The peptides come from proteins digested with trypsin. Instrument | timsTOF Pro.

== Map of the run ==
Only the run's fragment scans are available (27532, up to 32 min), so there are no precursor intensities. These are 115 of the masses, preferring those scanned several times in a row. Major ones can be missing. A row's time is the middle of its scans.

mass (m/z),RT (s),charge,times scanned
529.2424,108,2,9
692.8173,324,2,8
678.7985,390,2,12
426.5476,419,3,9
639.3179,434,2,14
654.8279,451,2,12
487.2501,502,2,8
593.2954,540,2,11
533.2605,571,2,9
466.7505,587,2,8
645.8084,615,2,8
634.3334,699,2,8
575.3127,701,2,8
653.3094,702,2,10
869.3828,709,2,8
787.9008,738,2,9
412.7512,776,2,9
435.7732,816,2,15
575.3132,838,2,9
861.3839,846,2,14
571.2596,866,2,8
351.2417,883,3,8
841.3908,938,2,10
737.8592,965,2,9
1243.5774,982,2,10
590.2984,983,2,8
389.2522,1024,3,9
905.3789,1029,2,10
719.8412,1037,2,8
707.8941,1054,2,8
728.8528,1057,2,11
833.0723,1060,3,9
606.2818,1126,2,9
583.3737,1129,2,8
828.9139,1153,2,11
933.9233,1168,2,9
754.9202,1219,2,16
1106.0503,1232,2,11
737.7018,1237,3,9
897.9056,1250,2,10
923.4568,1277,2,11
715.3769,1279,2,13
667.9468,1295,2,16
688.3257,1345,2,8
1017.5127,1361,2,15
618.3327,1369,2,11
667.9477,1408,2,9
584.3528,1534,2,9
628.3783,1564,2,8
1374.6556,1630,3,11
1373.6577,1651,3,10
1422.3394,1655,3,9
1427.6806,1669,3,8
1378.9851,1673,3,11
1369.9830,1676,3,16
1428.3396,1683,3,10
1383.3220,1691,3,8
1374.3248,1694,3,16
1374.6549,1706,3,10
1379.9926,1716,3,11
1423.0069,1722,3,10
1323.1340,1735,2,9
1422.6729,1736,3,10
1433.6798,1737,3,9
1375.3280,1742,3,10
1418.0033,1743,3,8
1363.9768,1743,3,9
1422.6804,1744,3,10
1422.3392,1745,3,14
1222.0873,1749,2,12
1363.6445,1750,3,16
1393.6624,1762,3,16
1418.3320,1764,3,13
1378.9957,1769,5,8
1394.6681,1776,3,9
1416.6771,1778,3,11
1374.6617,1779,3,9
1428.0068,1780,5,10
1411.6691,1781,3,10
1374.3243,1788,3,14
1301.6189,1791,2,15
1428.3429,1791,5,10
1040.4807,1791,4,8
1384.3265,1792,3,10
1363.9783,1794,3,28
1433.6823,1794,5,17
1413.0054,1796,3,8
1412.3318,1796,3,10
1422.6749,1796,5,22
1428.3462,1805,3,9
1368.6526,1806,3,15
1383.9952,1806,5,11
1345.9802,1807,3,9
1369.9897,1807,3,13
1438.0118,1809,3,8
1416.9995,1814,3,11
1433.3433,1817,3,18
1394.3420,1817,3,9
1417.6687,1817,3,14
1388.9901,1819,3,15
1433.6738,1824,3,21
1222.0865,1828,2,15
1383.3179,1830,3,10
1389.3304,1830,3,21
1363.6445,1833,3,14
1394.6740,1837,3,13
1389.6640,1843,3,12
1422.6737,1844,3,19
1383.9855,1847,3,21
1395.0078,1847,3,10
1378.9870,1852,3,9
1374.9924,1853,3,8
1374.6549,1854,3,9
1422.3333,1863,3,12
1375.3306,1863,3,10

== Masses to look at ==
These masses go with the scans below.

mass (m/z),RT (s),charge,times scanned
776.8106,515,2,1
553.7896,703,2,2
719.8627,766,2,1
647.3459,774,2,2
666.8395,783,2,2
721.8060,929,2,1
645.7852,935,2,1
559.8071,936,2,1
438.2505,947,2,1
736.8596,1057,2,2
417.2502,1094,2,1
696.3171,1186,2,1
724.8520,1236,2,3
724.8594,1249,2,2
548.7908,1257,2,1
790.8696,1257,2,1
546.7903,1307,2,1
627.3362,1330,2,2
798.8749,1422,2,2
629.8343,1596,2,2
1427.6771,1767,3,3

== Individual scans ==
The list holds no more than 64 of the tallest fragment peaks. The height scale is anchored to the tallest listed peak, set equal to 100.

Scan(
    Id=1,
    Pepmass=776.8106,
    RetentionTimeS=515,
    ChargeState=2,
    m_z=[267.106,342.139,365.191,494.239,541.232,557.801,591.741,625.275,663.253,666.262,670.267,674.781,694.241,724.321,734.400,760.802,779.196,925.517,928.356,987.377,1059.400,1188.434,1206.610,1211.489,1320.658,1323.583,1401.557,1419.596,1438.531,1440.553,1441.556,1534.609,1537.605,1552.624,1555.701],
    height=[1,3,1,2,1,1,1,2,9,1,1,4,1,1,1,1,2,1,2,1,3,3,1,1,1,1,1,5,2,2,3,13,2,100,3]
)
Fragment matches: 342.139 y3, 365.191 b3, 494.239 b4, 541.232 y5, 625.275 b5, 663.253 y11²⁺, 666.262 b11-NH3²⁺, 670.267 y6, 674.781 b11²⁺, 928.356 y8, 1059.400 y9, 1188.434 y10, 1211.489 b10, 1401.557 b12-H2O, 1419.596 b12, 1552.624 prec
Proposed peptide: INHEMEEEAQHAD (almost certain, 99%)

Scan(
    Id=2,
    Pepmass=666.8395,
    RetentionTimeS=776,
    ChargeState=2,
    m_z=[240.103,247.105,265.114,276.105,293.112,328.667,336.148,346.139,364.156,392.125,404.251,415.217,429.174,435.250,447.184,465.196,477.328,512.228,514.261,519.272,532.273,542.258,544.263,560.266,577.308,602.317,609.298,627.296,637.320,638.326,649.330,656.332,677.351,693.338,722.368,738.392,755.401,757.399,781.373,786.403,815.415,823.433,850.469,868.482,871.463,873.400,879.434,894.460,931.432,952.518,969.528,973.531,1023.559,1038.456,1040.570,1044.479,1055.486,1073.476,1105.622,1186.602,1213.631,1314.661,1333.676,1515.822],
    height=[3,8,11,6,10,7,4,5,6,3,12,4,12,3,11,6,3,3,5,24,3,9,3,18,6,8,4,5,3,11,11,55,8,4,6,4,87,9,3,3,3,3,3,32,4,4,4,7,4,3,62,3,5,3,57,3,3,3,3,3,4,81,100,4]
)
Fragment matches: 265.114 a2, 293.112 b2, 328.667 y6²⁺, 336.148 a3, 346.139 b3-H2O, 404.251 y4, 447.184 b4-H2O, 465.196 b4, 519.272 y5, 560.266 b5-H2O, 602.317 y11²⁺, 638.326 y6-H2O, 656.332 y6, 677.351 b6, 755.401 y7, 850.469 y8-H2O, 868.482 y8, 952.518 y9-NH3, 969.528 y9, 1023.559 y10-NH3, 1040.570 y10, 1055.486 b10-H2O, 1073.476 b10, 1186.602 y11-NH3
Proposed peptide: EYATIVHDSGLK (almost certain, 99%)

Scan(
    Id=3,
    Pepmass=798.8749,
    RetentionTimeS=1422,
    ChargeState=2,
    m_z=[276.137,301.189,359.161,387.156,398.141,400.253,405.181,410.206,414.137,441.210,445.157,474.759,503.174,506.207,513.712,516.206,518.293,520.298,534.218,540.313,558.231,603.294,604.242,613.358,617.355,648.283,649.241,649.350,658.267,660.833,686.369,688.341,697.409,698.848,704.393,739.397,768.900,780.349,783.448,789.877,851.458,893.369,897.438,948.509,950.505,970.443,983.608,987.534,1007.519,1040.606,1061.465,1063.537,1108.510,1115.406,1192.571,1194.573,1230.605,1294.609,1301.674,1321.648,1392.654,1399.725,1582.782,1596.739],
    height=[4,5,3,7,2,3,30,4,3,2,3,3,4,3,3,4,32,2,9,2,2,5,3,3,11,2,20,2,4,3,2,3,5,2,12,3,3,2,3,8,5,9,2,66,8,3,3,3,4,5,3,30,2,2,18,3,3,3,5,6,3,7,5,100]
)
Fragment matches: 276.137 b3, 405.181 b4, 445.157 int AEED, 474.759 y8²⁺, 516.206 b5-H2O, 518.293 y4, 534.218 b5, 617.355 y5, 649.241 b6, 704.393 y6, 789.877 prec-H2O²⁺, 851.458 y7, 893.369 b8, 948.509 y8, 1061.465 b10-H2O, 1063.537 y9, 1192.571 b11, 1321.648 y11, 1392.654 y12
Proposed peptide: FGAEEDPFSVLTER (almost certain, 99%)

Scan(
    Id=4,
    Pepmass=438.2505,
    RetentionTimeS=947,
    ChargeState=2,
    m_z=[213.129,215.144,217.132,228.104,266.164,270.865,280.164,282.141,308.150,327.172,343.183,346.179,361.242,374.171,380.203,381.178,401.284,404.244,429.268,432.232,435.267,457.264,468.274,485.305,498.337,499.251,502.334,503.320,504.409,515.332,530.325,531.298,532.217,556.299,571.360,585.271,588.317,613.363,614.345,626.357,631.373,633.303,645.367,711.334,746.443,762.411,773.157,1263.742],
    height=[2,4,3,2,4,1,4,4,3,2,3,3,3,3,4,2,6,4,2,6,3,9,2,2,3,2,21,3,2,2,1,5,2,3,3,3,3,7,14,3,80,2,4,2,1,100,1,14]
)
Fragment matches: 217.132 a2, 346.179 a3, 374.171 b3, 401.284 y3, 457.264 int ETLI, 485.305 y4-NH3, 502.334 y4, 613.363 y5-H2O, 614.345 y5-NH3, 631.373 y5, 762.411 y6
Proposed peptide: IMETLIR (almost certain, 99%)

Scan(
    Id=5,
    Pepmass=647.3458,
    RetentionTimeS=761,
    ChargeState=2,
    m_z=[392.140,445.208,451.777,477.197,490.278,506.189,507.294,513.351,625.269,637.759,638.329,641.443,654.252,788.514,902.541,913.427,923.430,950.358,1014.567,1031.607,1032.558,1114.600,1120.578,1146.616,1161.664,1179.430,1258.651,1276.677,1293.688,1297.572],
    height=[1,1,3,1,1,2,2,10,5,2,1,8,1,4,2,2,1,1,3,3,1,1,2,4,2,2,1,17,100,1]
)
Fragment matches: 392.140 b3, 451.777 y7²⁺, 506.189 b4, 507.294 y8-H2O²⁺, 513.351 y4, 641.443 y5, 788.514 y6, 902.541 y7, 1014.567 y8-NH3, 1031.607 y8, 1146.616 y9, 1293.688 prec
Proposed peptide: FDENFKPLKR (almost certain, 99%)

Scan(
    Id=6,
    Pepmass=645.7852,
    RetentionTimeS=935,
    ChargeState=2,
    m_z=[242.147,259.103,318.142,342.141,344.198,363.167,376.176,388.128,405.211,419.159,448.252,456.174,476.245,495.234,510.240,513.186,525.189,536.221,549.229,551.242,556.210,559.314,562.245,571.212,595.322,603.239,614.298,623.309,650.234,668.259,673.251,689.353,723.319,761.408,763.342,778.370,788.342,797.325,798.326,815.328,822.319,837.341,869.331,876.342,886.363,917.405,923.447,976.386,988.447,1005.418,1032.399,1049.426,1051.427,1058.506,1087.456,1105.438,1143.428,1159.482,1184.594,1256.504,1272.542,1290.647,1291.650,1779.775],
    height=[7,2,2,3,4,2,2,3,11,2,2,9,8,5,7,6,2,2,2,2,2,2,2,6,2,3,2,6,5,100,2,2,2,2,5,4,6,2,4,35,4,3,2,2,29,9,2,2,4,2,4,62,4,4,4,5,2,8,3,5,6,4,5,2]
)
Fragment matches: 242.147 b2, 342.141 y3, 363.167 int QYA, 405.211 b3, 448.252 a4, 456.174 y4, 476.245 b4, 571.212 y5, 595.322 a5, 623.309 b5, 668.259 y6, 797.325 y7-H2O, 815.328 y7, 869.331 y8-NH3, 886.363 y8, 1032.399 y9-NH3, 1049.426 y9, 1159.482 y10-H2O
Proposed peptide: IQYAFPDNEGH (almost certain, 99%)

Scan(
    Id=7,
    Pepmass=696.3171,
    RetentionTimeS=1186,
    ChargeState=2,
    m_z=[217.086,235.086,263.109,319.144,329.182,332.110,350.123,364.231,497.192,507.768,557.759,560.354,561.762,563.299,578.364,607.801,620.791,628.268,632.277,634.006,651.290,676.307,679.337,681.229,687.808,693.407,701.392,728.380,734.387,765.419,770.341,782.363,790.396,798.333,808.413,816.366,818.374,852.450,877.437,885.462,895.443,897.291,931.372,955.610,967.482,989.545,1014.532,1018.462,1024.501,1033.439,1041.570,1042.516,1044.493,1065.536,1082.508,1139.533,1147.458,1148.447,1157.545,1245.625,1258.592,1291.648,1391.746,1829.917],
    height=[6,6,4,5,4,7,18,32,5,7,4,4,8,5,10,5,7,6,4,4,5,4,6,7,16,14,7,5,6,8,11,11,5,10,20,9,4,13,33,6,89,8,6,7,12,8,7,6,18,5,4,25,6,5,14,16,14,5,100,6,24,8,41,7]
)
Fragment matches: 217.086 y2-H2O, 332.110 y3-H2O, 350.123 y3, 364.231 b3, 497.192 y4, 560.354 b5-H2O, 578.364 b5, 620.791 b11-H2O²⁺, 681.229 y6-H2O, 687.808 prec-NH3²⁺, 790.396 b7-H2O, 808.413 b7, 877.437 b8-H2O, 895.443 b8, 1024.501 b9-H2O, 1042.516 b9, 1139.533 b10-H2O, 1147.458 y10-H2O, 1157.545 b10, 1258.592 b11
Proposed peptide: IIHLTDDSFDTD (almost certain, 99%)

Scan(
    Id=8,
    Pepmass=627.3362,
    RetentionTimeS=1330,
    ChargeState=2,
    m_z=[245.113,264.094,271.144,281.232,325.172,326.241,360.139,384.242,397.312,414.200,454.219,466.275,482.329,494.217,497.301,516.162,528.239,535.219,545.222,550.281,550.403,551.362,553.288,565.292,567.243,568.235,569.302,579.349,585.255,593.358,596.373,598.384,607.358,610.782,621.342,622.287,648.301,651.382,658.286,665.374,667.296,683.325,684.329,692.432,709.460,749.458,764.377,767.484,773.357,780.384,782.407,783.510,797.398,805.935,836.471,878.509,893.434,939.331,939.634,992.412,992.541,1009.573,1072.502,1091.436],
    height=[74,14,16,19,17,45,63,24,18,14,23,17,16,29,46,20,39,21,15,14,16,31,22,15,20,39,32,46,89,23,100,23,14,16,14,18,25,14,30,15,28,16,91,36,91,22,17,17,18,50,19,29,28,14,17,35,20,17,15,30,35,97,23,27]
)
Fragment matches: 245.113 y2, 326.241 b3, 360.139 y3, 414.200 int LGQD, 482.329 b5, 545.222 y5, 579.349 b6-NH3, 596.373 b6, 692.432 b7-NH3, 709.460 b7, 749.458 b8-NH3, 992.541 b10-NH3, 1009.573 b10
Proposed peptide: VILVGNLGQDPE (almost certain, 99%)

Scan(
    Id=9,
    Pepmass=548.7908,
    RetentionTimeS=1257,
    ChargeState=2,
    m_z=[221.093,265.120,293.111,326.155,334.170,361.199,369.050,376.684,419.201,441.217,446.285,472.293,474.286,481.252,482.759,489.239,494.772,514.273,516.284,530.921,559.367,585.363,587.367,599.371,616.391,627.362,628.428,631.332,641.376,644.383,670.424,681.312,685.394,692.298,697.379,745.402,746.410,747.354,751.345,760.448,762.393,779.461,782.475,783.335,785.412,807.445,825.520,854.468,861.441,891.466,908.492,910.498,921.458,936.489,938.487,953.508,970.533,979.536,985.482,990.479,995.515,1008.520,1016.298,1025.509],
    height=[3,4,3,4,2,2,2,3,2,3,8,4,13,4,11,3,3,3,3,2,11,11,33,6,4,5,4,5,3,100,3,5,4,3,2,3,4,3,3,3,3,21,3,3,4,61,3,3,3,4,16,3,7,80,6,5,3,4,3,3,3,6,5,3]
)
Fragment matches: 221.093 int GY, 265.120 int YE-CO, 293.111 int YE, 361.199 b3, 446.285 a4, 474.286 b4, 559.367 a5, 587.367 b5, 616.391 a6, 627.362 b6-NH3, 644.383 b6, 807.445 b7, 908.492 a8, 936.489 b8
Proposed peptide: RFGLLGYEAA (almost certain, 98%)

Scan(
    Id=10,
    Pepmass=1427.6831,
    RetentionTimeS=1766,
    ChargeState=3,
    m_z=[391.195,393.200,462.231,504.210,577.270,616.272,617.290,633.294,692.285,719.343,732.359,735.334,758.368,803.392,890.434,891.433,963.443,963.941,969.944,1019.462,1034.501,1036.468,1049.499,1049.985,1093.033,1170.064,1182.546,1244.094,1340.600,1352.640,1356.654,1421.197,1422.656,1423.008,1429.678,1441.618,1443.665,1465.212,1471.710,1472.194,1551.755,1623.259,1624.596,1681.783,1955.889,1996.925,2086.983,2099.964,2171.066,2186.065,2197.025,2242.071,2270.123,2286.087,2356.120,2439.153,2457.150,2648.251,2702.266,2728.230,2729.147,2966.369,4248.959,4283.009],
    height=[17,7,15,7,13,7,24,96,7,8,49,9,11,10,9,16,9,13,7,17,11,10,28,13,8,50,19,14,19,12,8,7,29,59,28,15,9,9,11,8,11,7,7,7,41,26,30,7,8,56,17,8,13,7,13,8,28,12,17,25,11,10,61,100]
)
Fragment matches: no ion series assigned
Proposed peptide: not identified

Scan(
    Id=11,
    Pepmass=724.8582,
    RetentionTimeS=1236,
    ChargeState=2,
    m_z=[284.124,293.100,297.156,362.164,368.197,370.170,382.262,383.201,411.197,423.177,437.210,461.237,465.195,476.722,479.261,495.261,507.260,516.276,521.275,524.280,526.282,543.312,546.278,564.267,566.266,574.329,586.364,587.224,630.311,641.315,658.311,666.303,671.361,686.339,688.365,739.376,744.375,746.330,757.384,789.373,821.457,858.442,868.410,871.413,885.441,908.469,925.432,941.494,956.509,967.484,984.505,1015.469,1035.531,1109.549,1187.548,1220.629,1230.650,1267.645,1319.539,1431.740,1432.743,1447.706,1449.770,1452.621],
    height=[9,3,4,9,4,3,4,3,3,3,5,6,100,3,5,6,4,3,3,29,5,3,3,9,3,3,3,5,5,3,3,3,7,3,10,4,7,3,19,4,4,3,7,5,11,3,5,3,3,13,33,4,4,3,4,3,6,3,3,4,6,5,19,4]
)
Fragment matches: 284.124 int PGE, 297.156 int PAGA, 461.237 int PTYV, 465.195 y4, 507.260 b6-NH3, 524.280 b6, 564.267 y5, 868.410 b9-NH3, 885.441 b9, 925.432 y8, 956.509 a10, 967.484 b10-NH3, 984.505 b10, 1267.645 b13
Proposed peptide: INPAGAPTYVPGEY (about even, 55%)

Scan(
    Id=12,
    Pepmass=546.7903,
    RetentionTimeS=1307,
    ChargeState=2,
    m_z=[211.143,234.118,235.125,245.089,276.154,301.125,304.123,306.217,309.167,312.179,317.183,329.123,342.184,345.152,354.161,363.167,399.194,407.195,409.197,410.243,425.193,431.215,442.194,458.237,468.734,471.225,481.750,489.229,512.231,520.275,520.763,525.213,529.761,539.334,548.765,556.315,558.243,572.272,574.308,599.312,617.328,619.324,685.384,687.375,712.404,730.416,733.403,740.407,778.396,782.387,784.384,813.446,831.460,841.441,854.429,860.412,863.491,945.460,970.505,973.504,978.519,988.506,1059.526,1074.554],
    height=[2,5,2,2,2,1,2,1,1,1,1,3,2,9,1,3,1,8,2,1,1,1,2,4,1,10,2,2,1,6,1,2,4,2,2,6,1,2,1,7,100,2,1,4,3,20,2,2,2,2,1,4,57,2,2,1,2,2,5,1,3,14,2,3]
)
Fragment matches: 211.143 int IP, 234.118 a2, 245.089 b2-NH3, 276.154 y2, 309.167 y5²⁺, 342.184 int PLM, 345.152 b3-H2O, 363.167 b3, 407.195 y3, 458.237 b4-H2O, 471.225 int PLME, 520.275 y4, 599.312 y5-H2O, 617.328 y5, 712.404 y6-H2O, 730.416 y6, 813.446 y7-H2O, 831.460 y7, 978.519 y8
Proposed peptide: NFTIPLMEK (almost certain, 99%)

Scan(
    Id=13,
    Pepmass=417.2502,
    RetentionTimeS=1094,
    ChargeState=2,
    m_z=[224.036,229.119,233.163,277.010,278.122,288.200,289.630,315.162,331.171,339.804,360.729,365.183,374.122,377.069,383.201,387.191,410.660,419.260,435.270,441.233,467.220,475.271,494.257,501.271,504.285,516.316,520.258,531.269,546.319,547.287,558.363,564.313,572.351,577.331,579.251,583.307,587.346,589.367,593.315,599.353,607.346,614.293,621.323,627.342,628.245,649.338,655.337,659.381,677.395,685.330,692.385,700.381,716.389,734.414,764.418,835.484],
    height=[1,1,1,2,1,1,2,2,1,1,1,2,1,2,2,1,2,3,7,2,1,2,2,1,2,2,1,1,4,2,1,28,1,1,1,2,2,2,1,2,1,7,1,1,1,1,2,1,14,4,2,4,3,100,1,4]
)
Fragment matches: 288.200 y2, 435.270 y3, 547.287 y4-NH3, 564.313 y4, 659.381 b6, 677.395 y5, 734.414 y6
Proposed peptide: VGIEFIR (highly likely, 90%)

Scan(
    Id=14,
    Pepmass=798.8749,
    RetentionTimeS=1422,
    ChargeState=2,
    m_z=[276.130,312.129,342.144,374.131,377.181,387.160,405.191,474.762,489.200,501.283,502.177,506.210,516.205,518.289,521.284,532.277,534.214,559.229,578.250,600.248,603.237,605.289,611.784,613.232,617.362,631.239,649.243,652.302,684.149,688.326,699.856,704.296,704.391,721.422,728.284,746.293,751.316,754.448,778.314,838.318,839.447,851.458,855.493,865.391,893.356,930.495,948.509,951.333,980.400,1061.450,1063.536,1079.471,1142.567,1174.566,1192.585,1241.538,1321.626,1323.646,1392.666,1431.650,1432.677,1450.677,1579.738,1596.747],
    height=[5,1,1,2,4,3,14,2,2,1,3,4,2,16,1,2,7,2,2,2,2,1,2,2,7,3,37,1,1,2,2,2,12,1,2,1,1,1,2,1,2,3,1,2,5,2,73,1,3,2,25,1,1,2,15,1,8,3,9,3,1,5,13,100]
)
Same precursor as scan 3 and at about the same time. Recurring here: that scan's y5, y6, y7, y8, y8²⁺, y9, y11 and y12.
Fragment matches: 276.130 b3, 387.160 b4-H2O, 474.762 y8²⁺, 516.205 b5-H2O, 518.289 y4, 532.277 y9²⁺, 534.214 b5, 617.362 y5, 631.239 b6-H2O, 649.243 b6, 652.302 y11-H2O²⁺, 688.326 y12-NH3²⁺, 704.391 y6, 728.284 b7-H2O, 746.293 b7, 851.458 y7, 893.356 b8, 930.495 y8-H2O, 948.509 y8, 980.400 b9, 1061.450 b10-H2O, 1063.536 y9, 1079.471 b10, 1174.566 y10-H2O, 1192.585 y10, 1321.626 y11, 1392.666 y12, 1431.650 y13-H2O, 1432.677 y13-NH3, 1596.747 prec
Proposed peptide: FGAEEDPFSVLTER (almost certain, 99%)

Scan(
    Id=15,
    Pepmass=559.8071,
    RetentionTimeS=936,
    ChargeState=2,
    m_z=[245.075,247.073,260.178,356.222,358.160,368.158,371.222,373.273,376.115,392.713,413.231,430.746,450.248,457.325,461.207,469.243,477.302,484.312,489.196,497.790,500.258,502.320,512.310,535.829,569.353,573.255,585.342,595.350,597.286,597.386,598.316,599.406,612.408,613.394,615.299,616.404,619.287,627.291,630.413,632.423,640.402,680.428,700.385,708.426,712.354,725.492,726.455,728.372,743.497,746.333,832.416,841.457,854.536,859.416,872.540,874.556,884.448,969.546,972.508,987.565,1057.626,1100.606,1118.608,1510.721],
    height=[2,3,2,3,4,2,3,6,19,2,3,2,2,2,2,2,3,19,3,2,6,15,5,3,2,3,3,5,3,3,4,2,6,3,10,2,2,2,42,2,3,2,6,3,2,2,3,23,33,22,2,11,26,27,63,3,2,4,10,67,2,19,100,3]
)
Fragment matches: 245.075 int DE, 247.073 b2, 358.160 int DEI, 376.115 b3, 484.312 y4-H2O, 489.196 b4, 502.320 y4, 612.408 y5-H2O, 630.413 y5, 725.492 y6-H2O, 743.497 y6, 746.333 b6, 854.536 y7-H2O, 859.416 b7, 872.540 y7, 969.546 y8-H2O, 972.508 b8, 987.565 y8, 1118.608 prec
Proposed peptide: MDEIKELIK (almost certain, 99%)

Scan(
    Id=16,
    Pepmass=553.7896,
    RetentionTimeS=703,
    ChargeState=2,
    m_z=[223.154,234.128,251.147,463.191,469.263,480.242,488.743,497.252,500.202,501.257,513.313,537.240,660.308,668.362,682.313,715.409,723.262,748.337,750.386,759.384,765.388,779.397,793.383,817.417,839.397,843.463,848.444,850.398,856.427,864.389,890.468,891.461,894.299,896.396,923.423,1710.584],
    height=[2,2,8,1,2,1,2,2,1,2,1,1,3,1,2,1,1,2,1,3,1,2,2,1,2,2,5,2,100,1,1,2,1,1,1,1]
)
Fragment matches: no ion series assigned
Proposed peptide: unidentified

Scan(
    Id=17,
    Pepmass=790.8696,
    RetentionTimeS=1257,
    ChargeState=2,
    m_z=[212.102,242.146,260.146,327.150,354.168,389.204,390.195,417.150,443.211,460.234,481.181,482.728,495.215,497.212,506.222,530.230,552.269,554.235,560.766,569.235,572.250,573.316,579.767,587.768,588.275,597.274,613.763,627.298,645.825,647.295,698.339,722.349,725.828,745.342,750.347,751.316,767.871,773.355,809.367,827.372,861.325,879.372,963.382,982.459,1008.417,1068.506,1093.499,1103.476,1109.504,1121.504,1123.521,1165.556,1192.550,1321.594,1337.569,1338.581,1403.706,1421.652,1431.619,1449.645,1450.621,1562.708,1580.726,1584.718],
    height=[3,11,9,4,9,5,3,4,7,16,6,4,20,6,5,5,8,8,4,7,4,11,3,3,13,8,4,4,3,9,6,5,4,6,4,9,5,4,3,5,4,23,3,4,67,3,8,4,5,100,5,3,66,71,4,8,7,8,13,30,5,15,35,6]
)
Fragment matches: 242.146 y2-H2O, 389.204 y3, 443.211 y4-NH3, 460.234 y4, 495.215 b4, 573.316 y5, 587.768 b11-H2O²⁺, 627.298 int PSAEEI, 725.828 y13-NH3²⁺, 750.347 b7, 879.372 b8, 1008.417 b9, 1068.506 y10-H2O, 1103.476 b10-H2O, 1121.504 b10, 1192.550 b11, 1321.594 b12, 1421.652 a13, 1431.619 b13-H2O, 1449.645 b13, 1450.621 y13-NH3, 1580.726 prec
Proposed peptide: LDHEPSAEEIAEQL (almost certain, 99%)

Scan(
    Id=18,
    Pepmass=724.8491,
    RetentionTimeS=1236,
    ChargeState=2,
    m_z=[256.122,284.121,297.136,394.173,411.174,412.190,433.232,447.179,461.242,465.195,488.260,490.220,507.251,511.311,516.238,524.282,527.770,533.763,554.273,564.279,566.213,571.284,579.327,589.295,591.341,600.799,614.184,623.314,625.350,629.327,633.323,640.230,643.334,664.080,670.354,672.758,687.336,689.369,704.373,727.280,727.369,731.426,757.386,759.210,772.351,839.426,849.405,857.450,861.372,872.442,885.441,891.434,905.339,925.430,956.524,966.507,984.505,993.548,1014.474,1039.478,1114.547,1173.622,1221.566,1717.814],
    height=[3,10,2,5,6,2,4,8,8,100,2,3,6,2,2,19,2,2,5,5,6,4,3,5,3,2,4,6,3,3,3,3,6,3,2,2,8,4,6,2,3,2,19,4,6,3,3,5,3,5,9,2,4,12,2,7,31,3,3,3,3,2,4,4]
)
Fragment matches: 284.121 int PGE, 447.179 y4-H2O, 465.195 y4, 507.251 b6-NH3, 524.282 b6, 704.373 b8-H2O, 857.450 a9, 885.441 b9, 925.430 y8, 966.507 b10-H2O, 984.505 b10, 1221.566 y12
Proposed peptide: INPAGAPTYVPGEY (more likely than not, 75%)

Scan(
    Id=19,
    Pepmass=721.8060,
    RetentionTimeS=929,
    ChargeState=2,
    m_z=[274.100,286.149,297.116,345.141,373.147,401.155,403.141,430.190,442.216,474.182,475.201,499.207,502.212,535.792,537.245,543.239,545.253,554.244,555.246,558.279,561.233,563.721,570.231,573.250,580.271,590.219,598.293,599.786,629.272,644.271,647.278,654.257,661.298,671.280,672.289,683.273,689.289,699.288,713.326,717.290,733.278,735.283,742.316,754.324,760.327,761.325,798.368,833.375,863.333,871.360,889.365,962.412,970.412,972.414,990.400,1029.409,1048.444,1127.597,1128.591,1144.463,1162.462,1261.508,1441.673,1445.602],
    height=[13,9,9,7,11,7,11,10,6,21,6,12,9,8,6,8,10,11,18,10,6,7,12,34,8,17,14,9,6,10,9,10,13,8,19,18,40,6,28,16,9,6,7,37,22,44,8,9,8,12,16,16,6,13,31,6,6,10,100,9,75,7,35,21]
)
Fragment matches: 274.100 int TGD, 403.141 int ETGD, 430.190 b4, 554.244 y5, 590.219 b5, 661.298 a6, 671.280 b6-H2O, 689.289 b6, 742.316 b7-H2O, 754.324 y7, 760.327 b7, 871.360 b8-H2O, 889.365 b8, 972.414 b9-H2O, 990.400 b9, 1144.463 b11-H2O, 1162.462 b11
Proposed peptide: ATEQC[Carbamidomethyl]VAETGDVY (almost certain, 99%)

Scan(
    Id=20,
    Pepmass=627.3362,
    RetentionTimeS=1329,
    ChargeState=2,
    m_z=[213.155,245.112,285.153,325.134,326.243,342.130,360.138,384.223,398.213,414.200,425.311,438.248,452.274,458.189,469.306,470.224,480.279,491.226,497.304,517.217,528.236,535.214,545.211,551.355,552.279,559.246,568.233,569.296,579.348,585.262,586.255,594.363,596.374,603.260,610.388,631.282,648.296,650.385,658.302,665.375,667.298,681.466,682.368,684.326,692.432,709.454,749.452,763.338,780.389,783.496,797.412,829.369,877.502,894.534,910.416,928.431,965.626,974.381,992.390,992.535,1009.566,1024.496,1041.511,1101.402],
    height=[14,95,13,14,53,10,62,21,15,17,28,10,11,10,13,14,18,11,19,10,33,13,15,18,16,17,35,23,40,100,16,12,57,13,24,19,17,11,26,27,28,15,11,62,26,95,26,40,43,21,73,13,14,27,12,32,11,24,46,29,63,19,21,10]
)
The same precursor as scan 8 and at about the same time. The peaks in common include that scan's b3, b6, b7, b10, y2, y3 and y5.
Fragment matches: 245.112 y2, 285.153 int GNL, 326.243 b3, 342.130 y3-H2O, 360.138 y3, 384.223 int LVGN, 425.311 b4, 545.211 y5, 579.348 b6-NH3, 596.374 b6, 658.302 y6, 681.466 a7, 692.432 b7-NH3, 709.454 b7, 749.452 b8-NH3, 829.369 y8, 877.502 b9-NH3, 894.534 b9, 910.416 y9-H2O, 928.431 y9, 992.535 b10-NH3, 1009.566 b10, 1024.496 y10-NH3, 1041.511 y10
Proposed peptide: VILVGNLGQDPE (almost certain, 99%)

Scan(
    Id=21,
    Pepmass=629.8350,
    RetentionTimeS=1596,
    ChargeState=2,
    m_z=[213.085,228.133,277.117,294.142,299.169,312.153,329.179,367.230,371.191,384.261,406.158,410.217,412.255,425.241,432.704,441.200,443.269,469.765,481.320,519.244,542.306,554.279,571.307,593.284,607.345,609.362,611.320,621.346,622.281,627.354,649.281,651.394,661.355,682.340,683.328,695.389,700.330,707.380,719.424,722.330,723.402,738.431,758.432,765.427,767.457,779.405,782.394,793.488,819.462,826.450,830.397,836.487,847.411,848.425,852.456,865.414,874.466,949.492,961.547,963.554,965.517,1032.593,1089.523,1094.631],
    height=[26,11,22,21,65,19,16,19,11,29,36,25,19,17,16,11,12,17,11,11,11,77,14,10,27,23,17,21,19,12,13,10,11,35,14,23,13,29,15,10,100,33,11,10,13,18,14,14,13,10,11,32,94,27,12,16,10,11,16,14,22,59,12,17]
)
Fragment matches: 228.133 b2, 277.117 y2-NH3, 294.142 y2, 299.169 b3, 312.153 int PDV, 371.191 int LEQ, 384.261 a4, 406.158 y3-NH3, 412.255 b4, 519.244 y4-NH3, 554.279 int PDVLE, 682.340 int PDVLEQ, 723.402 b7, 819.462 b8-NH3, 830.397 y7-NH3, 836.487 b8, 847.411 y7, 965.517 b9
Proposed peptide: LNALPDVLEQF (almost certain, 99%)

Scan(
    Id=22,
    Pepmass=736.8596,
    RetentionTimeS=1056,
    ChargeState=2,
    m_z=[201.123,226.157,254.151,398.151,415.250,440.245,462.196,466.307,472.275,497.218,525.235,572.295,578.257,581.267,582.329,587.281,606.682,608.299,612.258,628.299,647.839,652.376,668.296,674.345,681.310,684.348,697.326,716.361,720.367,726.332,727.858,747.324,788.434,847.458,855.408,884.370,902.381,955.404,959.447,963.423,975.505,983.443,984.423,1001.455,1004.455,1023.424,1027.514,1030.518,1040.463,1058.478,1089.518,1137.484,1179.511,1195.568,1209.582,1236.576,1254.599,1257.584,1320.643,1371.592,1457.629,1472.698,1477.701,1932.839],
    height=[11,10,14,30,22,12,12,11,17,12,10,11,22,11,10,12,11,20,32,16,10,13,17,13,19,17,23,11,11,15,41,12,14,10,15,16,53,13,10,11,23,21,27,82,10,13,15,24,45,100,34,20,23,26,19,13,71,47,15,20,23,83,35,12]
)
Fragment matches: 201.123 y2-H2O, 254.151 int VGP, 415.250 y4, 472.275 y5, 612.258 b7-NH3, 668.296 b8-H2O, 727.858 prec-H2O²⁺, 884.370 b10-H2O, 902.381 b10, 983.443 b11-H2O, 984.423 b11-NH3, 1001.455 b11, 1040.463 b12-H2O, 1058.478 b12, 1236.576 b14-H2O, 1254.599 b14
Proposed peptide: VNAGSEAGTDVGPVIS (highly likely, 90%)

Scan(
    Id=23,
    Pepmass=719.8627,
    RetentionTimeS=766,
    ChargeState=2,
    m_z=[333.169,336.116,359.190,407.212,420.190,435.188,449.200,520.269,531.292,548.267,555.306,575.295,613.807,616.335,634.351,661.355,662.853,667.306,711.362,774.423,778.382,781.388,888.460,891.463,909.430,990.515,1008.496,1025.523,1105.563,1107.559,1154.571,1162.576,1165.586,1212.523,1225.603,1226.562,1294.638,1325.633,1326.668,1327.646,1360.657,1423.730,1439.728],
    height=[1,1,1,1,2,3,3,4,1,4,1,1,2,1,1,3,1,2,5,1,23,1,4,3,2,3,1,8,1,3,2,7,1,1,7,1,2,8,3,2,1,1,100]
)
Fragment matches: 336.116 int YGD, 359.190 y3, 435.188 int YGDV, 449.200 b4, 520.269 a5, 548.267 b5, 661.355 b6, 778.382 y7, 891.463 y8, 1105.563 y10, 1162.576 y11, 1325.633 y12
Proposed peptide: IYGDVIPGHQPDK (highly likely, 95%)

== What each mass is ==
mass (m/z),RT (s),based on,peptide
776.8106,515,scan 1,INHEMEEEAQHAD
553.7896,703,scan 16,unknown
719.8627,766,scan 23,IYGDVIPGHQPDK
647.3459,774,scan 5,FDENFKPLKR
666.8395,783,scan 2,EYATIVHDSGLK
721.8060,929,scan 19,ATEQC[Carbamidomethyl]VAETGDVY
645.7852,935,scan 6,IQYAFPDNEGH
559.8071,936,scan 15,MDEIKELIK
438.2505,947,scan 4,IMETLIR
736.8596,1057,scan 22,VNAGSEAGTDVGPVIS
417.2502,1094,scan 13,VGIEFIR
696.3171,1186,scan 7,IIHLTDDSFDTD
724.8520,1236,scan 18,INPAGAPTYVPGEY (uncertain)
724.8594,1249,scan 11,INPAGAPTYVPGEY (uncertain)
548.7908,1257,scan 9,RFGLLGYEAA
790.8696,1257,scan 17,LDHEPSAEEIAEQL
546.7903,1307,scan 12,NFTIPLMEK
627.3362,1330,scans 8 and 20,VILVGNLGQDPE
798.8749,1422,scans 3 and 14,FGAEEDPFSVLTER
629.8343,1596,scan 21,LNALPDVLEQF
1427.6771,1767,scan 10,unknown